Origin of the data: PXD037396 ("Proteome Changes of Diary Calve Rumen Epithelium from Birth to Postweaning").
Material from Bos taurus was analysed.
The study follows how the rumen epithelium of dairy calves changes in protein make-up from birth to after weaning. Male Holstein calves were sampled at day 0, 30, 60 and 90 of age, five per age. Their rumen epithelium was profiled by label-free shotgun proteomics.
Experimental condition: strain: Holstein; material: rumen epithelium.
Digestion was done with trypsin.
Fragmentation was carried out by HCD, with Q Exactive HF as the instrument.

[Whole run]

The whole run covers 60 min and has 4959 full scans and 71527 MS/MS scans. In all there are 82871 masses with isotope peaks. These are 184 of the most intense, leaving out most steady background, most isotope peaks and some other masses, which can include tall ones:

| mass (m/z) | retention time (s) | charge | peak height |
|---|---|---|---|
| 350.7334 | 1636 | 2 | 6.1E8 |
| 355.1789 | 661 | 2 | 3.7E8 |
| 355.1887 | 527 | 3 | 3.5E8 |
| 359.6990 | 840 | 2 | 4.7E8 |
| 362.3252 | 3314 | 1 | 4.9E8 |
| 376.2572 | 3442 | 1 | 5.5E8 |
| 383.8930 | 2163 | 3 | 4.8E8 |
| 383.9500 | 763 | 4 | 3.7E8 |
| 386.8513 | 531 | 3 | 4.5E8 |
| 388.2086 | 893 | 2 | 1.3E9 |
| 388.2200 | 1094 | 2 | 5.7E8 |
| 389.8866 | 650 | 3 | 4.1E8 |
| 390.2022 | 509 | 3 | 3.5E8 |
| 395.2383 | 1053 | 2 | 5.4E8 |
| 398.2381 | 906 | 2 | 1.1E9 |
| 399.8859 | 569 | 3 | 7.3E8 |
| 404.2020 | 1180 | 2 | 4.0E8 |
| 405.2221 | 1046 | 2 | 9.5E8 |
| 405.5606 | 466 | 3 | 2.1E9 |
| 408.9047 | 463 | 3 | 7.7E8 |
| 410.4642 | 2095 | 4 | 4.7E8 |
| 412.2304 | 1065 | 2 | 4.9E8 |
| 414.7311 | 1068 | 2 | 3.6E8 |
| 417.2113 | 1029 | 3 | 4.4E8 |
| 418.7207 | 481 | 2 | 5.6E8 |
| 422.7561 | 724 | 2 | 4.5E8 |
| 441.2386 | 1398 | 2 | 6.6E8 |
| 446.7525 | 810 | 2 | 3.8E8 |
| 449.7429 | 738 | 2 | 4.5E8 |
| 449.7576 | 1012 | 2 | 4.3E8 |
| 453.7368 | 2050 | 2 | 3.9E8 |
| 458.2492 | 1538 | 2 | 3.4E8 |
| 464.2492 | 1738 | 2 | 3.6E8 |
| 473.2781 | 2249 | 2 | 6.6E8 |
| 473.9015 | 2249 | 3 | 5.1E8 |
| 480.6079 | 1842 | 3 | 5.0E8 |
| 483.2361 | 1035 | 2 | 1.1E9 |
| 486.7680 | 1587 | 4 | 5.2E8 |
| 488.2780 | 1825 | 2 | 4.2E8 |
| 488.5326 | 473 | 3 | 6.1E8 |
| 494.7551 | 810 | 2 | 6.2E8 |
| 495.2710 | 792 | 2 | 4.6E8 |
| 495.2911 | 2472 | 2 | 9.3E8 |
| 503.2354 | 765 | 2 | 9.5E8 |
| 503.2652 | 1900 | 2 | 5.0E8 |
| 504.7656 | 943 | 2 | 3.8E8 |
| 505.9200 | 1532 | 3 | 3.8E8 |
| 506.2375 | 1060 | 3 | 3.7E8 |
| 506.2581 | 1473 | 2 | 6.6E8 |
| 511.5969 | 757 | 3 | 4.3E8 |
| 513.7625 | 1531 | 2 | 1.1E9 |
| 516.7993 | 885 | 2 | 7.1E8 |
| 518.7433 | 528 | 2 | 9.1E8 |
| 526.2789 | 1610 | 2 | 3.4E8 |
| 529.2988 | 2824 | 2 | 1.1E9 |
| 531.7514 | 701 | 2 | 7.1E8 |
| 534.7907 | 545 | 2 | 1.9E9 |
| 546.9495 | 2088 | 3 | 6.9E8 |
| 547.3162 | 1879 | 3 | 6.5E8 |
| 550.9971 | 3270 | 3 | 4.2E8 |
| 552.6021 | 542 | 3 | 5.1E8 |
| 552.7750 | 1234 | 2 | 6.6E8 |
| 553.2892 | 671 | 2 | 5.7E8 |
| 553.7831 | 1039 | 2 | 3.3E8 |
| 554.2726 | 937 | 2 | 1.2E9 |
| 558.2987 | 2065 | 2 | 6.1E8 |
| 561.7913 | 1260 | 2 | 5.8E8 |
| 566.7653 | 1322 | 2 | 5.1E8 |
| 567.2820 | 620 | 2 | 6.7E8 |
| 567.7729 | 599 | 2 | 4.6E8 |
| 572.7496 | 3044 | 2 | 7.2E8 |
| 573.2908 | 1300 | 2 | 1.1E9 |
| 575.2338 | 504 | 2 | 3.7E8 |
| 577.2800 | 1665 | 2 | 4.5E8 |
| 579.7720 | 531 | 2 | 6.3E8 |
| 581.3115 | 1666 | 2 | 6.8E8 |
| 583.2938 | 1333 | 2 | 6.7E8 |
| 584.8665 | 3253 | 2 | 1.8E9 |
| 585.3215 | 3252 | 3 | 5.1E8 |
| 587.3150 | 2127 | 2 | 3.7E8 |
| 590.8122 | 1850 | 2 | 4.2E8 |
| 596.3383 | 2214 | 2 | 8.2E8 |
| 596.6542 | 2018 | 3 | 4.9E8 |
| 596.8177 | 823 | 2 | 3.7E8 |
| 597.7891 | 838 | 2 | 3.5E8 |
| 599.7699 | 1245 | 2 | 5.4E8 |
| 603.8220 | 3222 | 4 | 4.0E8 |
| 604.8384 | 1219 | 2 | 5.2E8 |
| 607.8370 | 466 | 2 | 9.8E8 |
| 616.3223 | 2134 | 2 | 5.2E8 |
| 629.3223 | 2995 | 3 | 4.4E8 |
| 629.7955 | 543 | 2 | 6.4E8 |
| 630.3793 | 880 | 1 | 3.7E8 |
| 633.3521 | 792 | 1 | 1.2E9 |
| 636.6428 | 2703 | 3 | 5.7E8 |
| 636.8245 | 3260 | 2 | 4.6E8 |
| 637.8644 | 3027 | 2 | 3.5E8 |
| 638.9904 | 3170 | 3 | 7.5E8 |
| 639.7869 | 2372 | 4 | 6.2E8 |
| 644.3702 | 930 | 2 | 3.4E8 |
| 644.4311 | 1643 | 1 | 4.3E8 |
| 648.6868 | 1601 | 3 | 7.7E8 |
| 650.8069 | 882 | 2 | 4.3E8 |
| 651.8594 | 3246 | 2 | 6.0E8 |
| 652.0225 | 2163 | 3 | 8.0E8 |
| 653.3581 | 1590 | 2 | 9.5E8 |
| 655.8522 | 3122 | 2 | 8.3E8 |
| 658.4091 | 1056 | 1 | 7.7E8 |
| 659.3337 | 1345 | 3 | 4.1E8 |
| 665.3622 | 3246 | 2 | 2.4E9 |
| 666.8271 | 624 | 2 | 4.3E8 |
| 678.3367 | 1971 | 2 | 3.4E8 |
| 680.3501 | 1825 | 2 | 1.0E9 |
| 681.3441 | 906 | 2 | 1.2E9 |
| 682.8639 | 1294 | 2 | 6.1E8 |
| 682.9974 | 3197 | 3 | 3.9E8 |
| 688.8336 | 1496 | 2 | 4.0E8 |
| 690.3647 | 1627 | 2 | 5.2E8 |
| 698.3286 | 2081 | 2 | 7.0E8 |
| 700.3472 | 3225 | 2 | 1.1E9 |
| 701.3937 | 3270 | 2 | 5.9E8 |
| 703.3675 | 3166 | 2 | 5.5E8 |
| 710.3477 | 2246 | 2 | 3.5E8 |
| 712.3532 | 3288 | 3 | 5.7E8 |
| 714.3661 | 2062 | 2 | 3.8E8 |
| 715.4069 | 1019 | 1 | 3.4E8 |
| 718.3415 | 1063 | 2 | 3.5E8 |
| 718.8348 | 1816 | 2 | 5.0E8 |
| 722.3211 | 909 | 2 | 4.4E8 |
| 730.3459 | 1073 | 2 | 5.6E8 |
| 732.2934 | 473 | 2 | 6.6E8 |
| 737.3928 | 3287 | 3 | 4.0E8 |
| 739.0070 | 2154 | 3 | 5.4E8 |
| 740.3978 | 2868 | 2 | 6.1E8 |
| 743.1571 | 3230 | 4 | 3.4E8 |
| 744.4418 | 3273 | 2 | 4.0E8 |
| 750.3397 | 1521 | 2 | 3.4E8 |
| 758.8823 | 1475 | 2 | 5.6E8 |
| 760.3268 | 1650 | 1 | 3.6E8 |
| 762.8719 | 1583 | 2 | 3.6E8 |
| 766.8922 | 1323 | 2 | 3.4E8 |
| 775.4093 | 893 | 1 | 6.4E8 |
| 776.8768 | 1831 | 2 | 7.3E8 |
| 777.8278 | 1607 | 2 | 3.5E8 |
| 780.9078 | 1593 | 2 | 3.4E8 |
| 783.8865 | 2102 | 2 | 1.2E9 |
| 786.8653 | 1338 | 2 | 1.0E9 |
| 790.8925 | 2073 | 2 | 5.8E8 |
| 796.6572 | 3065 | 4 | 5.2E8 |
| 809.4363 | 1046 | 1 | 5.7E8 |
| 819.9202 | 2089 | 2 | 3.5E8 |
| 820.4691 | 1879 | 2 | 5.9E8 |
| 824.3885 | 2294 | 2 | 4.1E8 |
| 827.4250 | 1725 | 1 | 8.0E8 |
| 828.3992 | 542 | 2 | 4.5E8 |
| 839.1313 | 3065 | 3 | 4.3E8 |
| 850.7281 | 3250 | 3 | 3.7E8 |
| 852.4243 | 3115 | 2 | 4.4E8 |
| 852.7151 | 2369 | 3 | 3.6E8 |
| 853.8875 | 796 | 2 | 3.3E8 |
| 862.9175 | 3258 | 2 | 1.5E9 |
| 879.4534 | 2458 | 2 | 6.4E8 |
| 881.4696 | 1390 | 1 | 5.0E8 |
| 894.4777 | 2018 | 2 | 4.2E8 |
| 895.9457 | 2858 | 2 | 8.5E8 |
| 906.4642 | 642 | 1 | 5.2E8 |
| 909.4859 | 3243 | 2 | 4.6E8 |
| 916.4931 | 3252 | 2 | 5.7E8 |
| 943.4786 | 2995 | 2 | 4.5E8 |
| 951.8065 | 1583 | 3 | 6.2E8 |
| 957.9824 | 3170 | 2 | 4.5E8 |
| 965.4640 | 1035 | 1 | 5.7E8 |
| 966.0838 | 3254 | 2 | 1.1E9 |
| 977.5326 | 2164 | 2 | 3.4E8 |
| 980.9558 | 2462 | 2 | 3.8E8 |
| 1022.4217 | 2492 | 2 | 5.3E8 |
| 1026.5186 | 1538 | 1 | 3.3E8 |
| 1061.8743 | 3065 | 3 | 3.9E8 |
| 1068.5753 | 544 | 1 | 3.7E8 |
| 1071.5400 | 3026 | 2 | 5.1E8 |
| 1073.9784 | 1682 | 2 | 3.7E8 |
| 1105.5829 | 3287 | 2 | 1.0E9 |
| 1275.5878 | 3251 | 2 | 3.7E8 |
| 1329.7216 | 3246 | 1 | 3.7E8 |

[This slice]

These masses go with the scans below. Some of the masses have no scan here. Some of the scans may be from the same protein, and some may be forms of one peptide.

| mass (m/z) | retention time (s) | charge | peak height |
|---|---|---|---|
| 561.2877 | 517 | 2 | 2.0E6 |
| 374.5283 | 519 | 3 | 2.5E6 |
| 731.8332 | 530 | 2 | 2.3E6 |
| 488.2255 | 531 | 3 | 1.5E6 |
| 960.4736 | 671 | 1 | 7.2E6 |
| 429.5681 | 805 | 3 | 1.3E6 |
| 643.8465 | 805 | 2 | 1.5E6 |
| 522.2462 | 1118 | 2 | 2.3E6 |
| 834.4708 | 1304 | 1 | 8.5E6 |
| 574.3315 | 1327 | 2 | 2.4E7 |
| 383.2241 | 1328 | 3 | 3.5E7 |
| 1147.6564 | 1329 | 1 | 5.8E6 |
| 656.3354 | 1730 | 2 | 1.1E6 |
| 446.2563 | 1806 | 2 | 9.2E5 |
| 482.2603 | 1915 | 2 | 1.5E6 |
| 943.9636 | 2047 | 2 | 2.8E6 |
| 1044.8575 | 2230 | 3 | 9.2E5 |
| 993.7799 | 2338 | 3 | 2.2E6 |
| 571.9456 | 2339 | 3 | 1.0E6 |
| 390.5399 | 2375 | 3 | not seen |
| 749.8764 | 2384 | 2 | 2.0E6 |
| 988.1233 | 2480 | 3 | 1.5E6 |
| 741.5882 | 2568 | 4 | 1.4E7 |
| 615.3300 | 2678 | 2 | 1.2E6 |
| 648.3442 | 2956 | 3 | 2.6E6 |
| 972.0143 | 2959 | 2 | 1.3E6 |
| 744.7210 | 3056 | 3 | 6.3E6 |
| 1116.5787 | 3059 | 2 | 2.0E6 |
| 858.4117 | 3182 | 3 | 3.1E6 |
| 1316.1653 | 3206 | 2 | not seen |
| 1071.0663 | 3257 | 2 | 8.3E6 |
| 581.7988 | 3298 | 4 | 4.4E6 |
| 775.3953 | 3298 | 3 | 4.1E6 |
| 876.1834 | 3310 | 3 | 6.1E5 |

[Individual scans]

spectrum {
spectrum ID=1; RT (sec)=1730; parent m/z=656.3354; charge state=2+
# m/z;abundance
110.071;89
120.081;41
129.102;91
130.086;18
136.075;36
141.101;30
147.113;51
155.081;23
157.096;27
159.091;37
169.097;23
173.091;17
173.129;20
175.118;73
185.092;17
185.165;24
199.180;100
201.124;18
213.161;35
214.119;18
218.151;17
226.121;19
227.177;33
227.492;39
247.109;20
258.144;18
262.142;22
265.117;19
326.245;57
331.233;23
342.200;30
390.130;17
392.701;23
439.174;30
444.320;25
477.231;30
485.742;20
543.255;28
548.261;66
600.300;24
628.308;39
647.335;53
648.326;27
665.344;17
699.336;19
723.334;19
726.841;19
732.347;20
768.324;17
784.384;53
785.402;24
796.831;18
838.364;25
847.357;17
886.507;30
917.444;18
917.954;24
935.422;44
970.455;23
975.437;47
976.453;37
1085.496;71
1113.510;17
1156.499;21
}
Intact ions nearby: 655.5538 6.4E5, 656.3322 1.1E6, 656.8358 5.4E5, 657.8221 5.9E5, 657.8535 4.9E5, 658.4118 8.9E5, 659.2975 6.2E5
Suggested sequence: ILDWHVANTDK - near certain, 99%
Source protein: Transaldolase (TALDO1, Q2TBL6)
Annotation:
y1	147.11
y2	262.14
y4	477.23
y5	548.26
y6	647.34
y7	784.38
y7^2+	392.70
y8	970.46
y8^2+	485.74
y9	1085.50
y9^2+	543.26
b2	227.18
b3	342.20
b5	665.34
y1-18	129.10
y1-17	130.09
a2	199.18
DWH internal	439.17
imm(H)	110.07
imm(W)	159.09

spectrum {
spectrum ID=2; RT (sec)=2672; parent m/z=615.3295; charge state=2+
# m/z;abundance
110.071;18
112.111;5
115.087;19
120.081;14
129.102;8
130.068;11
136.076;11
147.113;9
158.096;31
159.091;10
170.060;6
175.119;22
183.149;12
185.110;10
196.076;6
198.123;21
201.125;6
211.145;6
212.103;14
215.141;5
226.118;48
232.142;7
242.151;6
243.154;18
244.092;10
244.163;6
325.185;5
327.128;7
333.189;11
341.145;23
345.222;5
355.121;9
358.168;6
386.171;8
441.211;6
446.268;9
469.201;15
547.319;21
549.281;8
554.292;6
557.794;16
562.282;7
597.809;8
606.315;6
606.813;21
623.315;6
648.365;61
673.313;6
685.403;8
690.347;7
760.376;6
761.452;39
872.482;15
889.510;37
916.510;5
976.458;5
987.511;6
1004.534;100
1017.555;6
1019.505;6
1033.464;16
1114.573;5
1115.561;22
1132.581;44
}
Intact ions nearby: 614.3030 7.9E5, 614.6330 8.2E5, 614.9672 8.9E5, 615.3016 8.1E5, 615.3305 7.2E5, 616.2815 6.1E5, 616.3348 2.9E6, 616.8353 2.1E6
Suggested sequence: PQDQLTTLTGR - near certain, 99%
Source protein: Malate dehydrogenase, mitochondrial (MDH2, Q32LG3)
Annotation:
y1	175.12
y2	232.14
y3	333.19
y4	446.27
y5	547.32
y6	648.37
y7	761.45
y8	889.51
y9	1004.53
y10	1132.58
b2	226.12
b3	341.15
b4	469.20
y8-17	872.48
y9-17	987.51
y10-18	1114.57
y10-17	1115.56
y10-18^2+	557.79
a2	198.12
a4	441.21
prec-18^2+	606.32
prec-17^2+	606.81
QL internal	242.15
QD internal	244.09

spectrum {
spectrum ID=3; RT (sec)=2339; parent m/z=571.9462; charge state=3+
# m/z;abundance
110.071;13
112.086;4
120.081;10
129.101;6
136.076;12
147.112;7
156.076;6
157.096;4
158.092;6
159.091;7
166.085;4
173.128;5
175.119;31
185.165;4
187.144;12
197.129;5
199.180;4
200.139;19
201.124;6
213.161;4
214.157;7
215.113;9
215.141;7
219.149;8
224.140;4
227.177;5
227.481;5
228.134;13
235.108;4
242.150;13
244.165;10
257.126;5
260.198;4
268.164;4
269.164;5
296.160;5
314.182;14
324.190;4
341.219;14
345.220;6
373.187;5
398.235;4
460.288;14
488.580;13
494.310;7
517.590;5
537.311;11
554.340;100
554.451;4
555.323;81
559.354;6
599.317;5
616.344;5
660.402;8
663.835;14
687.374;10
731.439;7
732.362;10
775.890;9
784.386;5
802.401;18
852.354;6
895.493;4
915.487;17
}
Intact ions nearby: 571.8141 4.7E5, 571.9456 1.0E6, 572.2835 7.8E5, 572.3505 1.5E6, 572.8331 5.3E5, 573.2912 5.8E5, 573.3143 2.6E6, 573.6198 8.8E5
Suggested sequence: YSHEEIAMATVTALR with a sodium ion in place of a proton (+21.982 Da); the site is not settled - very likely, 90%
Source protein: Fructose-bisphosphate aldolase (ALDOA, A0ABI0NJ70)
Annotation:
y1	175.12
y4	460.29
y5	559.35
y6	660.40
y7	731.44
y11^2+	599.32
y12^2+	663.84
y13^2+	732.36
y13^3+	488.58
y14^2+	775.89
y14^3+	517.59
b7	852.35
y1-17	158.09
imm(H)	110.07
imm(R-17)	112.09
imm(Y)	136.08

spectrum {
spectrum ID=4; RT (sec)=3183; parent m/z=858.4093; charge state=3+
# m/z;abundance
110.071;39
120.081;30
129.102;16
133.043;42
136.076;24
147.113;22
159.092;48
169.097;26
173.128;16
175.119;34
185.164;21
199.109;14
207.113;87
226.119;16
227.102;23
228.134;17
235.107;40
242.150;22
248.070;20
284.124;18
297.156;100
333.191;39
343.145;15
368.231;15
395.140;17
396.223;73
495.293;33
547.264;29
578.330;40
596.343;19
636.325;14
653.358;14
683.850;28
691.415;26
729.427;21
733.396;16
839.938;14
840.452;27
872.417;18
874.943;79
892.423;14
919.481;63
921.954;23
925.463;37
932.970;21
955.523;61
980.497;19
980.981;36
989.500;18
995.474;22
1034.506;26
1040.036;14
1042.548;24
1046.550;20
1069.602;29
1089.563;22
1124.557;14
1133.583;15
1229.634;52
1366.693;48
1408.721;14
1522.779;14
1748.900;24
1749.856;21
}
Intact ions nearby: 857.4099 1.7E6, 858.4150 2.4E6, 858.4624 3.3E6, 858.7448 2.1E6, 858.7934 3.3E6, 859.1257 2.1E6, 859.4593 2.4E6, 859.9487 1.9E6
Suggested sequence: DGGPEQFVFYYHVDPFKPMSGR - very likely, 90%
Source protein: Myelin protein zero-like protein 2 (MPZL2, Q5EAB0)
Annotation:
y1	175.12
y5	547.26
y8	919.48
y9	1034.51
y10	1133.58
y14^2+	872.42
y15^2+	921.95
imm(H)	110.07
imm(F)	120.08
imm(Y)	136.08
Probably co-isolated: SFC[+57.0215]SLQTPEGVHC[+57.0215]LVGFTLTYR [z=3] - b2 235.11, b3 395.14, y5 653.36, y9 1069.60, y10 1229.63, y11 1366.69, y13 1522.78

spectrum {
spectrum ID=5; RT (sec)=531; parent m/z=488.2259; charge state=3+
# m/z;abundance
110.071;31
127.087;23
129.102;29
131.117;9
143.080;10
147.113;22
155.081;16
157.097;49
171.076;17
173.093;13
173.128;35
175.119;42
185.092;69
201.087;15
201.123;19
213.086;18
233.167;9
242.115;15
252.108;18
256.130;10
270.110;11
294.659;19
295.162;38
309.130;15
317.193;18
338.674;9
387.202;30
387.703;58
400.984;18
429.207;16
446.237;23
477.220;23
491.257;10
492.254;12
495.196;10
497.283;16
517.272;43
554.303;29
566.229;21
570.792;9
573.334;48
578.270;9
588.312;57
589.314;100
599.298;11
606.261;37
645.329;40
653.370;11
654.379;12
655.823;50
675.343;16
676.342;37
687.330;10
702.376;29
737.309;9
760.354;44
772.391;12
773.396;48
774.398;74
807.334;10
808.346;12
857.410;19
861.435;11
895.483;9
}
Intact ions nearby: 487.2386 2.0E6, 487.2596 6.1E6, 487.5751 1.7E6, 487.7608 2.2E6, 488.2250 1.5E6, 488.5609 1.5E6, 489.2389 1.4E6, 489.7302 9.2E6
Suggested sequence: HNGPAEPDGAAEAAR - near certain, 99%
Source protein: Plakophilin-3 (PKP3, Q08DQ0)
Annotation:
y1	175.12
y3	317.19
y4	446.24
y5	517.27
y6	588.31
y6^2+	294.66
y7	645.33
y8	760.35
y9	857.41
y9^2+	429.21
b2	252.11
b3	309.13
b5	477.22
b6	606.26
a6	578.27
PDG internal	270.11
imm(H)	110.07

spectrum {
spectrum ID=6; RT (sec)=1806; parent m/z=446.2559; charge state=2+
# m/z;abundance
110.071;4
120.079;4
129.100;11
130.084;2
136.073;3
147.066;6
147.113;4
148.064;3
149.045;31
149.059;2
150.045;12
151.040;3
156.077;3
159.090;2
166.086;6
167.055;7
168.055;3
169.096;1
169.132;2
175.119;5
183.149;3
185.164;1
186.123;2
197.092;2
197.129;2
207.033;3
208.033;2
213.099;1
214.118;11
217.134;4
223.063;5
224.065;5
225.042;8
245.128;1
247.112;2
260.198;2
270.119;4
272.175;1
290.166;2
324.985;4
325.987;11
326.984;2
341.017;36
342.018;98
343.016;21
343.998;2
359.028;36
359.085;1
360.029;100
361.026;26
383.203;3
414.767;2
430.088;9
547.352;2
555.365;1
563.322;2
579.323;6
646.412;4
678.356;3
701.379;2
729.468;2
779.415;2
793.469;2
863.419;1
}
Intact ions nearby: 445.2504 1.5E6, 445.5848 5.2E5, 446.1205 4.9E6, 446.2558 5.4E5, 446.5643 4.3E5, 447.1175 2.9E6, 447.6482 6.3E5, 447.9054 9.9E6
Suggested sequence: VNVPVIGGH - likely, 80%; alternatively other - long shot, 20%
Source protein: Malate dehydrogenase, mitochondrial (MDH2, Q32LG3), if the peptide is right
Annotation:
y1	156.08
y2	213.10
y3	270.12
y4	383.20
y6	579.32
y6^2+	290.17
b2	214.12
b2-17	197.09
a2	186.12
imm(H)	110.07

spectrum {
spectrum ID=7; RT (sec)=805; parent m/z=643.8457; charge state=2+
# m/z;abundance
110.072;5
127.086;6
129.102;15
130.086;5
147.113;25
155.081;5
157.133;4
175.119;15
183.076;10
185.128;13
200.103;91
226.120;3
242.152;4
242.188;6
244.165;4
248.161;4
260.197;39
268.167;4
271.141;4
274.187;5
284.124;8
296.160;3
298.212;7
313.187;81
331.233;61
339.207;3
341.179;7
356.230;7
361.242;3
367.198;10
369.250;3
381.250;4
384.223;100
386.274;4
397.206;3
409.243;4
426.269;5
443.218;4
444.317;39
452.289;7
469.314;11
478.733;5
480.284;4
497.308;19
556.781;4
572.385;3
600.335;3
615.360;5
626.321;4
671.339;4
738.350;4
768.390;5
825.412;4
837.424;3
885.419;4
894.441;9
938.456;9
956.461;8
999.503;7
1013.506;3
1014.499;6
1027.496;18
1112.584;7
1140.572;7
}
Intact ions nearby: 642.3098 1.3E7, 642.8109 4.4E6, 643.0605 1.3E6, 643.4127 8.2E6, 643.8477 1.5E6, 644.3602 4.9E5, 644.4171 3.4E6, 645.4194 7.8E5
Suggested sequence: AMQRPETAAALK - very likely, 85%; alternatively other - long shot, 15%
Source protein: Small ribosomal subunit protein bS6m (MRPS6, P82931)
Annotation:
y1	147.11
y2	260.20
y3	331.23
b8	885.42
b8^2+	443.22
b9	956.46
b9^2+	478.73
b10	1027.50
b11	1140.57
y1-18	129.10
y1-17	130.09
b9-18	938.46
a10	999.50
a11	1112.58

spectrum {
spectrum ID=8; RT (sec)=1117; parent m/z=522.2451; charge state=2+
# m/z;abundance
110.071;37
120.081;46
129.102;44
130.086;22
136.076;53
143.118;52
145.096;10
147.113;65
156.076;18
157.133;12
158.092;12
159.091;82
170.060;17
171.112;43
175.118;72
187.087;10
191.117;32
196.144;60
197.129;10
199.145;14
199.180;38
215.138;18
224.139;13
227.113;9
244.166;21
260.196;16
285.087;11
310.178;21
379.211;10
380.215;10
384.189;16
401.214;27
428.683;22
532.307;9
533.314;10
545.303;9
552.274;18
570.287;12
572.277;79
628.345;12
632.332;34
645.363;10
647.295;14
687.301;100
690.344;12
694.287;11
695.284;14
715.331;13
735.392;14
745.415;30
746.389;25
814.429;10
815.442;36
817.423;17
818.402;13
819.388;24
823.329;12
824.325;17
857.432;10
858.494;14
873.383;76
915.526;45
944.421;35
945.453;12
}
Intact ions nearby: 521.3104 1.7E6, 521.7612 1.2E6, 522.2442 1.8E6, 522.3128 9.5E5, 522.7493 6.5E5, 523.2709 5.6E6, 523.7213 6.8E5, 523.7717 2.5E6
Suggested sequence: VAWDGNPER - near certain, 99%
Source protein: Myelin protein zero-like protein 2 (MPZL2, Q5EAB0)
Annotation:
y1	175.12
y3	401.21
y5	572.28
y6	687.30
y7	873.38
y8	944.42
b2	171.11
y1-17	158.09
y3-17	384.19
y7-17^2+	428.68
a2	143.12
imm(W)	159.09
Probably co-isolated: KGLLSAEVAR [z=2] - y5 545.30, y6 632.33, y7 745.42, y9 915.53

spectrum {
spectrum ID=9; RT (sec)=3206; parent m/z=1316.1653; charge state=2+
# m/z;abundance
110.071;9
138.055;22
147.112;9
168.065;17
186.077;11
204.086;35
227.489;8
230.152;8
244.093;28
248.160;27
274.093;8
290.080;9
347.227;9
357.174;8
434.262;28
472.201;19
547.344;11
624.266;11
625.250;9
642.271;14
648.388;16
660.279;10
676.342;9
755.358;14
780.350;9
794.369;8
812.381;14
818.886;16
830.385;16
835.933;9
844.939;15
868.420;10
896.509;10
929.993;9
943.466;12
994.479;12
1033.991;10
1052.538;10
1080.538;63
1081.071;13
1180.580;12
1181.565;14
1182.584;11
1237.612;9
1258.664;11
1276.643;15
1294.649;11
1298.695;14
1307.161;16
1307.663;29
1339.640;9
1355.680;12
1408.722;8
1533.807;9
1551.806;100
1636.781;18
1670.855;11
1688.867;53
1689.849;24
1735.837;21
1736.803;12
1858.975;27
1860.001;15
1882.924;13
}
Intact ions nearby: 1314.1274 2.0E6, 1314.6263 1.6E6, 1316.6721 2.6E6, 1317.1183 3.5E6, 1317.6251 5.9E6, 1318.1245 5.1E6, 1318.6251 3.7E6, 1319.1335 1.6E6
Suggested sequence: DQLDSTIGIHPVC[+57.0215]AEVFTTLSVTK - near certain, 99%
Source protein: Thioredoxin reductase 1, cytoplasmic (TXNRD1, O62768)
Annotation:
y1	147.11
y2	248.16
y3	347.23
y4	434.26
y5	547.34
y6	648.39
y8	896.51
y12	1355.68
y14	1551.81
y15	1688.87
y15^2+	844.94
y17	1858.98
y17^2+	929.99
y23^2+	1258.66
b2	244.09
b3	357.17
b4	472.20
b6	660.28
b8	830.39
b9	943.47
b10	1080.54
b12	1276.64
b15	1636.78
b15^2+	818.89
b16	1735.84
b16^2+	868.42
b17	1882.92
y2-18	230.15
y14-18	1533.81
y15-18	1670.86
y15-18^2+	835.93
b6-18	642.27
b7-18	755.36
b8-18	812.38
b19-18^2+	1033.99
a10	1052.54
prec-18^2+	1307.16
prec-17^2+	1307.66
imm(H)	110.07

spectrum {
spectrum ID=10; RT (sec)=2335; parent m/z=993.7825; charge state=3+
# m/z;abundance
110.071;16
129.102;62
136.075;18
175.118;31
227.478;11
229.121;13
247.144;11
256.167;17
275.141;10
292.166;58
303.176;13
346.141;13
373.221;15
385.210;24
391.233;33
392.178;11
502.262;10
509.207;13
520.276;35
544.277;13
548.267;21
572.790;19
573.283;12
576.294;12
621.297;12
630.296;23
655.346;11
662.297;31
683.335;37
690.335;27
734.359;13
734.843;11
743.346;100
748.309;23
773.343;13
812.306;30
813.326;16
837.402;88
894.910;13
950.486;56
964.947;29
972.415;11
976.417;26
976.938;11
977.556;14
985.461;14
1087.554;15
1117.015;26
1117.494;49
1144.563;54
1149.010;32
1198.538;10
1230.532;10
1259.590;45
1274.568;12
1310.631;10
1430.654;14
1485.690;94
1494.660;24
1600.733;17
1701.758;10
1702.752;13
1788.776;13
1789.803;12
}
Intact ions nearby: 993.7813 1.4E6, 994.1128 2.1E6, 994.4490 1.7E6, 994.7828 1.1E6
Suggested sequence: YKVEYPTM[+15.9949]YSTDPEN[+0.9840]GHIFNC[+57.0215]IQR - likely, 65%; alternatively YKVEYP[+15.9949]TMYSTDPEN[+0.9840]GHIFNC[+57.0215]IQR - long shot, 35%
The fragments leave the site open.
Source protein: Glutathione S-transferase 3, mitochondrial (MGST3, Q3T100)
Annotation for the leading candidate:
y1	175.12
y2	303.18
y4	576.29
y5	690.34
y6	837.40
y7	950.49
y8	1087.55
y8^2+	544.28
y9	1144.56
y9^2+	572.79
y10	1259.59
y10^2+	630.30
y12	1485.69
y12^2+	743.35
y13	1600.73
y14	1701.76
y15	1788.78
y15^2+	894.91
y16^2+	976.42
y19^2+	1149.01
y20^2+	1230.53
b2	292.17
b3	391.23
b4	520.28
b5	683.34
b12	1494.66
y12-17^2+	734.84
y20-64^2+	1198.54
b2-17	275.14
b3-18	373.22
b4-18	502.26
b12-64	1430.65
b14-18	1702.75
a5	655.35
PTM[+15.9949] internal	346.14
VEY internal	392.18
YPTM[+15.9949] internal	509.21
imm(H)	110.07
imm(Y)	136.08

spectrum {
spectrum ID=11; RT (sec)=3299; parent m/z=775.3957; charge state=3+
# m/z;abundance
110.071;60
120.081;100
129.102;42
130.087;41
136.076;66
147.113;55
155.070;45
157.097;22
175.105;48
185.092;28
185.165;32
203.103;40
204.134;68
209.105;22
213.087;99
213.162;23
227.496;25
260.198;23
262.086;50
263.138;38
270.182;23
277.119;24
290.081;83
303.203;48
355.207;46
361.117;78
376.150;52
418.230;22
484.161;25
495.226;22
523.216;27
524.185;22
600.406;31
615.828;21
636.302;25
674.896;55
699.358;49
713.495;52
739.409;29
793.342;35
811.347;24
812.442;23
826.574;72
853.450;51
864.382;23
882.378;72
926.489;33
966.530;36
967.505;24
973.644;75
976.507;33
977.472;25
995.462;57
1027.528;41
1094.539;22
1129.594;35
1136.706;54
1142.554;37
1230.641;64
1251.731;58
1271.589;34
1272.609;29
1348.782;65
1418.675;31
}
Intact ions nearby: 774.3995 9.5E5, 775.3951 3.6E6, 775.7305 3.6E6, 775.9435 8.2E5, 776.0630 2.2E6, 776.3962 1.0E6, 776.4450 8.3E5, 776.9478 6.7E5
Suggested sequence: EC[+57.0215]HGLVDALVTYINHALDVGK - near certain, 99%
Source protein: Plakophilin-3 (PKP3, Q08DQ0)
Annotation:
y1	147.11
y2	204.13
y3	303.20
y4	418.23
y7	739.41
y8	853.45
y9	966.53
y10	1129.59
y11	1230.64
y11^2+	615.83
b2	290.08
b4	484.16
b7	811.35
b8	882.38
b9	995.46
b10	1094.54
y1-18	129.10
y1-17	130.09
a2	262.09
GLV internal	270.18
imm(H)	110.07
imm(Y)	136.08

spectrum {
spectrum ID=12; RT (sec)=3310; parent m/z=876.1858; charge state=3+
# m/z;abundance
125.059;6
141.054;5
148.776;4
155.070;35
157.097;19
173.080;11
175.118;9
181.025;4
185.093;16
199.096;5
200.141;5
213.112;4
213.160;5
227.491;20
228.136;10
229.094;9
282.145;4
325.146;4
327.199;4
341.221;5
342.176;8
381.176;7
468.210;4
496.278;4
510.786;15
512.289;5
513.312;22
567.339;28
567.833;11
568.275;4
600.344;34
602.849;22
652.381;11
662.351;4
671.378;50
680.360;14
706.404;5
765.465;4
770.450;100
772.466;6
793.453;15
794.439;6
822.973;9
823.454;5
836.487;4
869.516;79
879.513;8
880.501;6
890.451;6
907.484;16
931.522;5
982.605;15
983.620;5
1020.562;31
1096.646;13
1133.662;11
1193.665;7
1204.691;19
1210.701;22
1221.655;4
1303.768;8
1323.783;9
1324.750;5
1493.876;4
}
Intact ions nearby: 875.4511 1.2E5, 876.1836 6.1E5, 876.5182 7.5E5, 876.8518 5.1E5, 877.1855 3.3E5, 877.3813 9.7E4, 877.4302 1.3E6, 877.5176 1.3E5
Suggested sequence: SPPADVLINIIAVLNNLVVASPVAAR - very likely, 95%
Source protein: Plakophilin-3 (PKP3, Q08DQ0)
Annotation:
y1	175.12
y5	513.31
y6	600.34
y7	671.38
y8	770.45
y9	869.52
y10	982.61
y11	1096.65
y12	1210.70
y13	1323.78
y15	1493.88
b2	185.09
b3	282.15
b5	468.21
b7	680.36
b8	793.45
b9	907.48
b10	1020.56
b11	1133.66
b12	1204.69
b13	1303.77
y5-17	496.28
y12-17	1193.67
b7-18	662.35
b9-17	890.45
a2	157.10
IN-28 internal	200.14
VL internal	213.16
IN internal	228.14
NN internal	229.09
LIN internal	341.22
LNN internal	342.18
PPAD internal	381.18

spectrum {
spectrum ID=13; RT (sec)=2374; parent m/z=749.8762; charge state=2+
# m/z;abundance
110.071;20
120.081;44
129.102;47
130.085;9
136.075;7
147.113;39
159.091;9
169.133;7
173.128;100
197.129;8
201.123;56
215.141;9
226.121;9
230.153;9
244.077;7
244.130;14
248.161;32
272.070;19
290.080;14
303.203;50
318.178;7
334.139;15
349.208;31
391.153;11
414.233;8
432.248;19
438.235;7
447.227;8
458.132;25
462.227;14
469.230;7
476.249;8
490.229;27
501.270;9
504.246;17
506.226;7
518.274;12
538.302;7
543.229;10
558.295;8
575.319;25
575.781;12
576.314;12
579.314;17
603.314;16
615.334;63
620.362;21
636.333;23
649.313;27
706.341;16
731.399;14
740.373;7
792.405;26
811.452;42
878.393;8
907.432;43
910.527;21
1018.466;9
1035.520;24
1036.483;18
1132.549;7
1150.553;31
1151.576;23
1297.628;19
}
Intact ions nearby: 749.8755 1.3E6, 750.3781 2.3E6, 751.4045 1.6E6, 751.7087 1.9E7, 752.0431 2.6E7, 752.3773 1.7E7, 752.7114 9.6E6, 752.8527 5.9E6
Suggested sequence: EC[+57.0215]EGIVPVPLEEK - near certain, 99%
Source protein: Small ribosomal subunit protein bS6m (MRPS6, P82931)
Annotation:
y1	147.11
y4	518.27
y5	615.33
y7	811.45
y8	910.53
b2	290.08
y1-18	129.10
y1-17	130.09
b2-18	272.07
b4-18	458.13

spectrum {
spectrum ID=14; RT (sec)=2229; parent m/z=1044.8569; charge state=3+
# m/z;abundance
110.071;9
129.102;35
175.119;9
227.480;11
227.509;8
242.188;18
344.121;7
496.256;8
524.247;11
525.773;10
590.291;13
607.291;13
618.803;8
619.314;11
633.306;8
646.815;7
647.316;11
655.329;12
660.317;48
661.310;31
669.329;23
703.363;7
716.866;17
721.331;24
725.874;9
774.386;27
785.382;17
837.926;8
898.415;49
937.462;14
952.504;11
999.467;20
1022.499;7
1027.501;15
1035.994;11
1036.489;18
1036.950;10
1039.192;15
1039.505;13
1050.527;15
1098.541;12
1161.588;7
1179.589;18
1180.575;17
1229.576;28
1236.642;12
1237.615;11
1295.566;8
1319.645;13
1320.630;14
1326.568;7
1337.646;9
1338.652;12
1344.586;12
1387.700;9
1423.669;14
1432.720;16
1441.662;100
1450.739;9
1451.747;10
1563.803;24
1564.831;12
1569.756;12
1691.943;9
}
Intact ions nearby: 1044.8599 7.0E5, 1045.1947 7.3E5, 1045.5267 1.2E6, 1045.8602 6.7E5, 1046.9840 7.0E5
Suggested sequence: ALSDHHIYLEGTLLKPN[+0.9840]MVTPGHAC[+57.0215]TQK - near certain, 98%
Source protein: Fructose-bisphosphate aldolase (ALDOA, A0ABI0NJ70)
Annotation:
y5	607.29
y8	898.42
y9	999.47
y10	1098.54
y11	1229.58
y12	1344.59
y13	1441.66
y13^2+	721.33
y14	1569.76
y14^2+	785.38
y22^2+	1236.64
b5	524.25
b6	661.31
b7	774.39
b8	937.46
b9	1050.53
b9^2+	525.77
b10	1179.59
b10^2+	590.29
b11^2+	618.80
b12	1337.65
b12^2+	669.33
b13	1450.74
b13^2+	725.87
b14	1563.80
b15	1691.94
b17^2+	952.50
y1-18	129.10
y12-18	1326.57
y13-18	1423.67
b10-18	1161.59
b12-18	1319.65
b12-18^2+	660.32
b13-18	1432.72
b13-18^2+	716.87
a5	496.26
prec-17^3+	1039.19
LK internal	242.19
imm(H)	110.07
b12 M+1	1338.65
b13 M+1	1451.75

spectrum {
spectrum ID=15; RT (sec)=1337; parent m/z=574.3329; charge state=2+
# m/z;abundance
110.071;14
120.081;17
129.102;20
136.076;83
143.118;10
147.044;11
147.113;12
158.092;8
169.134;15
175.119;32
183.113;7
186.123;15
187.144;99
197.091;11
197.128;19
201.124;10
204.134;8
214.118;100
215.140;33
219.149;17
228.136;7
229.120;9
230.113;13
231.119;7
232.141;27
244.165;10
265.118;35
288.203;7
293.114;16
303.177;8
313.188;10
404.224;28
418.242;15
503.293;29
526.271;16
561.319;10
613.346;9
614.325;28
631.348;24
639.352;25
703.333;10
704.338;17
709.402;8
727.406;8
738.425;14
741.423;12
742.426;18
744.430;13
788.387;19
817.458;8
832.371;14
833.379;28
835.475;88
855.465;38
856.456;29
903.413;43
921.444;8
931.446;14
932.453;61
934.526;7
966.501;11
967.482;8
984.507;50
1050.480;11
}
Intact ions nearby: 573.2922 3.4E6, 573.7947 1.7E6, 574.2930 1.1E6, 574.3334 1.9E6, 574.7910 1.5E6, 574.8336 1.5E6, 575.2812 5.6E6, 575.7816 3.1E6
Suggested sequence: VNVPVIGGHAGK - near certain, 99%
Source protein: Malate dehydrogenase, mitochondrial (MDH2, Q32LG3)
Annotation:
y1	147.11
y2	204.13
y6	526.27
y7	639.35
y8	738.43
y9	835.48
y9^2+	418.24
b2	214.12
b3	313.19
y1-18	129.10
b2-17	197.09
a2	186.12
imm(H)	110.07

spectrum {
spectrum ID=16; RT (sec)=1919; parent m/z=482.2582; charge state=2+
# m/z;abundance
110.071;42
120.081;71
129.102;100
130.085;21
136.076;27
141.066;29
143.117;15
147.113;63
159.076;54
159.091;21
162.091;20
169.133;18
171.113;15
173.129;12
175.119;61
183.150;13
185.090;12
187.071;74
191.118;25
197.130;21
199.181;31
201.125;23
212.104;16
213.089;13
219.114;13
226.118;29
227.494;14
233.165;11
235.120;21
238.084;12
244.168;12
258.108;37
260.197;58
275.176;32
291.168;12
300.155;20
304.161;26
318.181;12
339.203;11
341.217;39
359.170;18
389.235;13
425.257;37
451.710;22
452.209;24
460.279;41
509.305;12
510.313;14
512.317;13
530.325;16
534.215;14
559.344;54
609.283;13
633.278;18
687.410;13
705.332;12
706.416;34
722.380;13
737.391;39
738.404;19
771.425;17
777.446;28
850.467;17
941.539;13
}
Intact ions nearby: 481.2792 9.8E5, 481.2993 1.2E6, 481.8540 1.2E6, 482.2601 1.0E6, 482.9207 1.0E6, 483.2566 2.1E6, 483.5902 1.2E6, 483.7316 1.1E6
Suggested sequence: AN[+0.9840]AFVAELK - near certain, 98%
Source protein: Malate dehydrogenase, mitochondrial (MDH2, Q32LG3)
Annotation:
y1	147.11
y2	260.20
y3	389.24
y4	460.28
y5	559.34
y6	706.42
y7	777.45
b2	187.07
b3	258.11
y1-18	129.10
y1-17	130.09
a2	159.08
VAE internal	300.16
AFV internal	318.18
imm(F)	120.08

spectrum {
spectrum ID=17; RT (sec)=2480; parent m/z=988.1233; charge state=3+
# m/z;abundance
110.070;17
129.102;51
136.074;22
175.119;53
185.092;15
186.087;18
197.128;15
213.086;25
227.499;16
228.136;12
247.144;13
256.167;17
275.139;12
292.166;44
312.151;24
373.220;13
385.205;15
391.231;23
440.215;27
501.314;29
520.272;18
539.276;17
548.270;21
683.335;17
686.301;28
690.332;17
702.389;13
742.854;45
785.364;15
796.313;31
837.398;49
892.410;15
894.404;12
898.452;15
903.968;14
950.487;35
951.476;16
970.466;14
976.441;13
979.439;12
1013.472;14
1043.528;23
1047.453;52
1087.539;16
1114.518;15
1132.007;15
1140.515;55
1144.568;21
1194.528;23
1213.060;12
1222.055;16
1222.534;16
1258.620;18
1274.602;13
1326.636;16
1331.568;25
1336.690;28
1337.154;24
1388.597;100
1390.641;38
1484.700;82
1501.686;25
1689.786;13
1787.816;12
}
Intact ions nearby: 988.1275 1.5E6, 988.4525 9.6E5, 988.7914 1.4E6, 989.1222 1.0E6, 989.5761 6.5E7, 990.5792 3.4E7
Suggested sequence: YKVEYPTMYSTDPENGHIFNC[+57.0215]IQR - near certain, 99%
Source protein: Glutathione S-transferase 3, mitochondrial (MGST3, Q3T100)
Annotation:
y1	175.12
y5	690.33
y6	837.40
y7	950.49
y8	1087.54
y9	1144.57
y10	1258.62
y12	1484.70
y12^2+	742.85
y15	1787.82
y15^2+	894.40
y19^2+	1140.52
y20^2+	1222.06
b2	292.17
b3	391.23
b4	520.27
b5	683.34
y19-17^2+	1132.01
b2-17	275.14
b3-18	373.22
DP-28 internal	185.09
DP internal	213.09
imm(H)	110.07
imm(Y)	136.07

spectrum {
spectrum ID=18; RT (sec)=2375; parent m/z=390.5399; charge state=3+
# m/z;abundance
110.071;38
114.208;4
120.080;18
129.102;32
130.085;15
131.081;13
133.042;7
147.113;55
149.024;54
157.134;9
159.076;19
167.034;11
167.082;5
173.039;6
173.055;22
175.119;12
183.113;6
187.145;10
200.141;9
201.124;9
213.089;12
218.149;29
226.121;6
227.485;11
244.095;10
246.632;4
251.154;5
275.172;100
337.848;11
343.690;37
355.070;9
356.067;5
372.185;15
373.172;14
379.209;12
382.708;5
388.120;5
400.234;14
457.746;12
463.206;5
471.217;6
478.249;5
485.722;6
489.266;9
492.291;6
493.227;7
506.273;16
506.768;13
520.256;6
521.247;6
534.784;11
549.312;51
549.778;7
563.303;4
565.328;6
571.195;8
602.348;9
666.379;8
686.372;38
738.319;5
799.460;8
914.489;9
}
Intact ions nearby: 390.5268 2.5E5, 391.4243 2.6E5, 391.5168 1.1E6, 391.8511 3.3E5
Suggested sequence: TGPN[+0.9840]LHGLFGR - near certain, 99%
Source protein: Cytochrome c (CYCS, P62894)
Annotation:
y1	175.12
y3	379.21
y4	492.29
y5	549.31
y6	686.37
y6^2+	343.69
y7	799.46
y7^2+	400.23
y8	914.49
y8^2+	457.75
y9^2+	506.27
y9^3+	337.85
y10^2+	534.78
b2	159.08
a2	131.08
imm(H)	110.07
imm(F)	120.08

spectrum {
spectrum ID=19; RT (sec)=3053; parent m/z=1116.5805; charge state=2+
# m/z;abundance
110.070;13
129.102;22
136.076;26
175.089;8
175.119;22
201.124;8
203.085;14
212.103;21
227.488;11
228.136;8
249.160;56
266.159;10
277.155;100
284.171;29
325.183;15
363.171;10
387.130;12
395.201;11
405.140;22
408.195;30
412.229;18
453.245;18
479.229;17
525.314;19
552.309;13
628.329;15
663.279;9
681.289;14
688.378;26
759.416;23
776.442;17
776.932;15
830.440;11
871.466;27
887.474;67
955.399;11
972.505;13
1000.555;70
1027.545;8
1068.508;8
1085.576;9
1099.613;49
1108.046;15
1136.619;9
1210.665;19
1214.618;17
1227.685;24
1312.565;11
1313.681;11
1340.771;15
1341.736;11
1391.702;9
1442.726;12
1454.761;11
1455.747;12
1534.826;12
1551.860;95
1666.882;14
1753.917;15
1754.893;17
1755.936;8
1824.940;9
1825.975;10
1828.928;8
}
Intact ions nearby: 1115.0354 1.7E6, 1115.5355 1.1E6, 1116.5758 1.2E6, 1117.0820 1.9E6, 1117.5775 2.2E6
Suggested sequence: YLMASDPNLQVLGAAYIQHK - near certain, 99%
Source protein: Plakophilin-3 (PKP3, Q08DQ0)
Annotation:
y2	284.17
y3	412.23
y4	525.31
y5	688.38
y6	759.42
y7	830.44
y8	887.47
y9	1000.56
y10	1099.61
y11	1227.69
y12	1340.77
y14	1551.86
y14^2+	776.44
y15	1666.88
y16	1753.92
y17	1824.94
b2	277.16
b3	408.20
b4	479.23
b6	681.29
y1-18	129.10
y2-18	266.16
y3-17	395.20
y11-17	1210.67
y14-17	1534.83
b6-18	663.28
b14-18	1455.75
a2	249.16
prec-17^2+	1108.05
MA-28 internal	175.09
MA internal	203.09
PN internal	212.10
NL internal	228.14
MASD internal	405.14
PNLQ internal	453.25
PNLQV internal	552.31
imm(H)	110.07
imm(Y)	136.08

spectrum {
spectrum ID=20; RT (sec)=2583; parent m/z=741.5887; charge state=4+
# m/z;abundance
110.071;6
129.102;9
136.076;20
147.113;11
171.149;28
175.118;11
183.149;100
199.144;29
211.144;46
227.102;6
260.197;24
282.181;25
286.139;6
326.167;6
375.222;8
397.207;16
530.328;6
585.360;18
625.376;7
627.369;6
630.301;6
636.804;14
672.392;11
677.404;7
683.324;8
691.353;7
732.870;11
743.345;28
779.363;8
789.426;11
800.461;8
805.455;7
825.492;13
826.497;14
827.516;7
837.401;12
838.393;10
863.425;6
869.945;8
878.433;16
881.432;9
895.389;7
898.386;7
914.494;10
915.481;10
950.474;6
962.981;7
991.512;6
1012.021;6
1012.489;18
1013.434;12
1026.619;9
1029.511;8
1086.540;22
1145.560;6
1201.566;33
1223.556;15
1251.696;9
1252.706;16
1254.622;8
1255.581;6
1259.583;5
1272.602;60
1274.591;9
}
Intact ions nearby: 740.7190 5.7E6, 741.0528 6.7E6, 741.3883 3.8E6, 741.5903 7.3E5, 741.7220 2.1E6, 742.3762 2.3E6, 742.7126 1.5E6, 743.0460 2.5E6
Against scan 17, the neutral mass is about 0.98 Da heavier. The peaks in common include scan 17's y1, y6 and y7. Moved by the same mass, divided by the ion's charge: scan 17's y10 to 1259.58, y12^2+ to 743.35.
Suggested sequence: YKVEYPTMYSTDPEN[+0.9840]GHIFNC[+57.0215]IQR - likely, 80%; alternatively other - long shot, 20%
Source protein: Glutathione S-transferase 3, mitochondrial (MGST3, Q3T100), if the peptide is right
Annotation:
y1	175.12
y6	837.40
y7	950.47
y10	1259.58
y10^2+	630.30
y12^2+	743.35
b7	881.43
b8	1012.49
b7-18	863.43
b13-18^2+	779.36
imm(H)	110.07
imm(Y)	136.08

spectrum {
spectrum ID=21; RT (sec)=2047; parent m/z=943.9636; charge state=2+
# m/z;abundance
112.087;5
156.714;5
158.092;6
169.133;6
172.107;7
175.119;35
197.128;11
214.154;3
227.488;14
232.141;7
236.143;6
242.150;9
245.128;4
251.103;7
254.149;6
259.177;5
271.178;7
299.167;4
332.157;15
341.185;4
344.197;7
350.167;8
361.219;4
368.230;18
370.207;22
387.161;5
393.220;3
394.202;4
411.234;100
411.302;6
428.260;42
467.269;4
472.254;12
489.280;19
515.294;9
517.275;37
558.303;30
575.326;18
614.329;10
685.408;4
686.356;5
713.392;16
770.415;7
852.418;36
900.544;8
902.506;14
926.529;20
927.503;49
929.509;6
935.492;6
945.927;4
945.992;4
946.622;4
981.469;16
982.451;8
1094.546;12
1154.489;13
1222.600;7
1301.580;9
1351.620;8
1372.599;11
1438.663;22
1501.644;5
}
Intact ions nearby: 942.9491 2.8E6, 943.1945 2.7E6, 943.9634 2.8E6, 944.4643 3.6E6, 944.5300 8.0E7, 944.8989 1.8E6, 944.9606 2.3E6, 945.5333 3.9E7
Suggested sequence: YSVVSEQLEPAATSSYR - near certain, 99%
Source protein: Plakophilin-3 (PKP3, Q08DQ0)
Annotation:
y1	175.12
y8	852.42
y9	981.47
y10	1094.55
y11	1222.60
y13	1438.66
b2	251.10
b3	350.17
y1-17	158.09
b3-18	332.16
imm(R-17)	112.09

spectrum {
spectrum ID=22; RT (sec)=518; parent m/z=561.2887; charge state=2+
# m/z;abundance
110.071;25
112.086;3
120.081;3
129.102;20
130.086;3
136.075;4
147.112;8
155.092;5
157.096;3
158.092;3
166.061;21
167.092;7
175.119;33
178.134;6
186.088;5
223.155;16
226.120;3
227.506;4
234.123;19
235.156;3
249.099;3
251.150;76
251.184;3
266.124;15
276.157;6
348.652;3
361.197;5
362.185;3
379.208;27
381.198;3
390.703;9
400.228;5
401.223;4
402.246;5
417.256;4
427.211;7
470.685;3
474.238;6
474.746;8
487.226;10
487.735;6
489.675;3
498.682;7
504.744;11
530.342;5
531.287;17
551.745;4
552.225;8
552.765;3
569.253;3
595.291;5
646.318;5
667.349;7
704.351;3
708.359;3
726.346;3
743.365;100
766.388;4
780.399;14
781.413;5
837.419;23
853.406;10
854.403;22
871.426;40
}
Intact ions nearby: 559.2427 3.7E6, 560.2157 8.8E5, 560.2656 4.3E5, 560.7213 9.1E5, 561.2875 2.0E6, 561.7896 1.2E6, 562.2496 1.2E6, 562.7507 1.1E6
Suggested sequence: LHQPDEVQR - near certain, 99%
Source protein: Ectonucleoside triphosphate diphosphohydrolase 5 (ENTPD5, G5E5P3)
Annotation:
y1	175.12
y3	402.25
y4	531.29
y5	646.32
y6	743.37
y7	871.43
y8^2+	504.74
b2	251.15
b3	379.21
y1-17	158.09
y6-17	726.35
y7-18	853.41
y7-17	854.40
y7-18^2+	427.21
b3-18	361.20
b3-17	362.19
a2	223.16
QP internal	226.12
HQ internal	266.12
PDEVQ internal	569.25
imm(H)	110.07
imm(R-17)	112.09

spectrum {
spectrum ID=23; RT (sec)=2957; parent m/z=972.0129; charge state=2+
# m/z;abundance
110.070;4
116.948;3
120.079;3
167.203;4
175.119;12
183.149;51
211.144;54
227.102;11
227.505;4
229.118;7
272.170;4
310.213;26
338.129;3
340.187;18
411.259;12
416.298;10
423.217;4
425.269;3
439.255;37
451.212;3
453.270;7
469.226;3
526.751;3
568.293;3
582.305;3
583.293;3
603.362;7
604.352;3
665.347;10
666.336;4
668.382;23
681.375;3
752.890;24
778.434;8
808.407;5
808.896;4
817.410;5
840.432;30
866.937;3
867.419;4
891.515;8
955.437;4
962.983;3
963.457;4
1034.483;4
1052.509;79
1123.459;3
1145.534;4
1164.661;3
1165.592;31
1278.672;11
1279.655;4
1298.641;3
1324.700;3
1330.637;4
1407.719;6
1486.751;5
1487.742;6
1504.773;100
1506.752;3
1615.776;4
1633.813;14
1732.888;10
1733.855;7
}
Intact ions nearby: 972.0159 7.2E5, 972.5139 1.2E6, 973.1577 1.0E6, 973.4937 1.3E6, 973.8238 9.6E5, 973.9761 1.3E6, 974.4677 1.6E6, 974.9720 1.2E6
Suggested sequence: PIVEPEILPDGDHDLKR - near certain, 99%
Source protein: Fructose-bisphosphate aldolase (ALDOA, A0ABI0NJ70)
Annotation:
y1	175.12
y3	416.30
y5	668.38
y7	840.43
y9	1052.51
y9^2+	526.75
y10	1165.59
y10^2+	583.29
y11	1278.67
y12	1407.72
y13	1504.77
y13^2+	752.89
y14	1633.81
y14^2+	817.41
y15	1732.89
y15^2+	866.94
b2	211.14
b3	310.21
b4	439.26
b6	665.35
b7	778.43
b8	891.52
y8-18^2+	469.23
y13-18	1486.75
y13-17	1487.74
y14-18^2+	808.41
y14-17^2+	808.90
a2	183.15
a4	411.26
EP internal	227.10
VE internal	229.12
PEI internal	340.19
PEIL internal	453.27
imm(H)	110.07

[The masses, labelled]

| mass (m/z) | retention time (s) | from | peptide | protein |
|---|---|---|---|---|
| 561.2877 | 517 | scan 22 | LHQPDEVQR | ENTPD5 |
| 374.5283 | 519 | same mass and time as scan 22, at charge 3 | LHQPDEVQR | ENTPD5 |
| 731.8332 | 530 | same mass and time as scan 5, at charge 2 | HNGPAEPDGAAEAAR | PKP3 |
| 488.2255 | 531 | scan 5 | HNGPAEPDGAAEAAR | PKP3 |
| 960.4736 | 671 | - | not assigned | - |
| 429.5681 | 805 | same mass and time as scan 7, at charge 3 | AMQRPETAAALK | MRPS6 |
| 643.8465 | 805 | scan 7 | AMQRPETAAALK | MRPS6 |
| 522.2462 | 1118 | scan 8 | VAWDGNPER | MPZL2 |
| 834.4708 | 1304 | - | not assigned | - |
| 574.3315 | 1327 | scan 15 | VNVPVIGGHAGK | MDH2 |
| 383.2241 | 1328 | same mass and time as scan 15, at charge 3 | VNVPVIGGHAGK | MDH2 |
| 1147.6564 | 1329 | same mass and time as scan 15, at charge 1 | VNVPVIGGHAGK | MDH2 |
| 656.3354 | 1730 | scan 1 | ILDWHVANTDK | TALDO1 |
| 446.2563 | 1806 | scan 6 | VNVPVIGGH (uncertain) | MDH2, if the peptide is right |
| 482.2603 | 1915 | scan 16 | AN[+0.9840]AFVAELK | MDH2 |
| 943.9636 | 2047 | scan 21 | YSVVSEQLEPAATSSYR | PKP3 |
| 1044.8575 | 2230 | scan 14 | ALSDHHIYLEGTLLKPN[+0.9840]MVTPGHAC[+57.0215]TQK | ALDOA |
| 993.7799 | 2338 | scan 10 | YKVEYPTM[+15.9949]YSTDPEN[+0.9840]GHIFNC[+57.0215]IQR (site uncertain) | MGST3 |
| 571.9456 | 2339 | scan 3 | YSHEEIAMATVTALR with a sodium ion in place of a proton (+21.982 Da); the site is not settled | ALDOA |
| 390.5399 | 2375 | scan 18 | TGPN[+0.9840]LHGLFGR | CYCS |
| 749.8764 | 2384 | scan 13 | EC[+57.0215]EGIVPVPLEEK | MRPS6 |
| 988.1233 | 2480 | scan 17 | YKVEYPTMYSTDPENGHIFNC[+57.0215]IQR | MGST3 |
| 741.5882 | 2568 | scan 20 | YKVEYPTMYSTDPEN[+0.9840]GHIFNC[+57.0215]IQR (uncertain) | MGST3, if the peptide is right |
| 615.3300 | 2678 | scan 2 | PQDQLTTLTGR | MDH2 |
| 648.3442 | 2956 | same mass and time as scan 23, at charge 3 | PIVEPEILPDGDHDLKR | ALDOA |
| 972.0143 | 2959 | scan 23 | PIVEPEILPDGDHDLKR | ALDOA |
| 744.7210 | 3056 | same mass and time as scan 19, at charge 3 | YLMASDPNLQVLGAAYIQHK | PKP3 |
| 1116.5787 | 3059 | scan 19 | YLMASDPNLQVLGAAYIQHK | PKP3 |
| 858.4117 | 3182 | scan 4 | DGGPEQFVFYYHVDPFKPMSGR | MPZL2 |
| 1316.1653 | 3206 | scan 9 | DQLDSTIGIHPVC[+57.0215]AEVFTTLSVTK | TXNRD1 |
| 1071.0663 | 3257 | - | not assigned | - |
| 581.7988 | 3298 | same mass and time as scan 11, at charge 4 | EC[+57.0215]HGLVDALVTYINHALDVGK | PKP3 |
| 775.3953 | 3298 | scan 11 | EC[+57.0215]HGLVDALVTYINHALDVGK | PKP3 |
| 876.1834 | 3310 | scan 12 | SPPADVLINIIAVLNNLVVASPVAAR | PKP3 |

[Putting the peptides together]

- Scans 2, 15 and 16: 3 peptides of Malate dehydrogenase, mitochondrial (MDH2, Q32LG3). These scans cover residues 177-185, 192-203 and 219-229 of its 338 residues. Scan 6 may belong here too.
- Scans 3, 14 and 23: 3 peptides of Fructose-bisphosphate aldolase (ALDOA, A0ABI0NJ70). These scans cover residues 266-282 and 297-339 of its 445 residues.
- Scans 4 and 8: 2 peptides of Myelin protein zero-like protein 2 (MPZL2, Q5EAB0). These scans cover residues 69-90 and 95-103 of its 215 residues.
- Scans 5, 11, 12, 19 and 21: 5 peptides of Plakophilin-3 (PKP3, Q08DQ0). These scans cover residues 63-77, 194-210, 324-343, 495-515 and 708-733 of its 793 residues.
- Scans 7 and 13: 2 peptides of Small ribosomal subunit protein bS6m (MRPS6, P82931). These scans cover residues 12-23 and 104-116 of its 124 residues.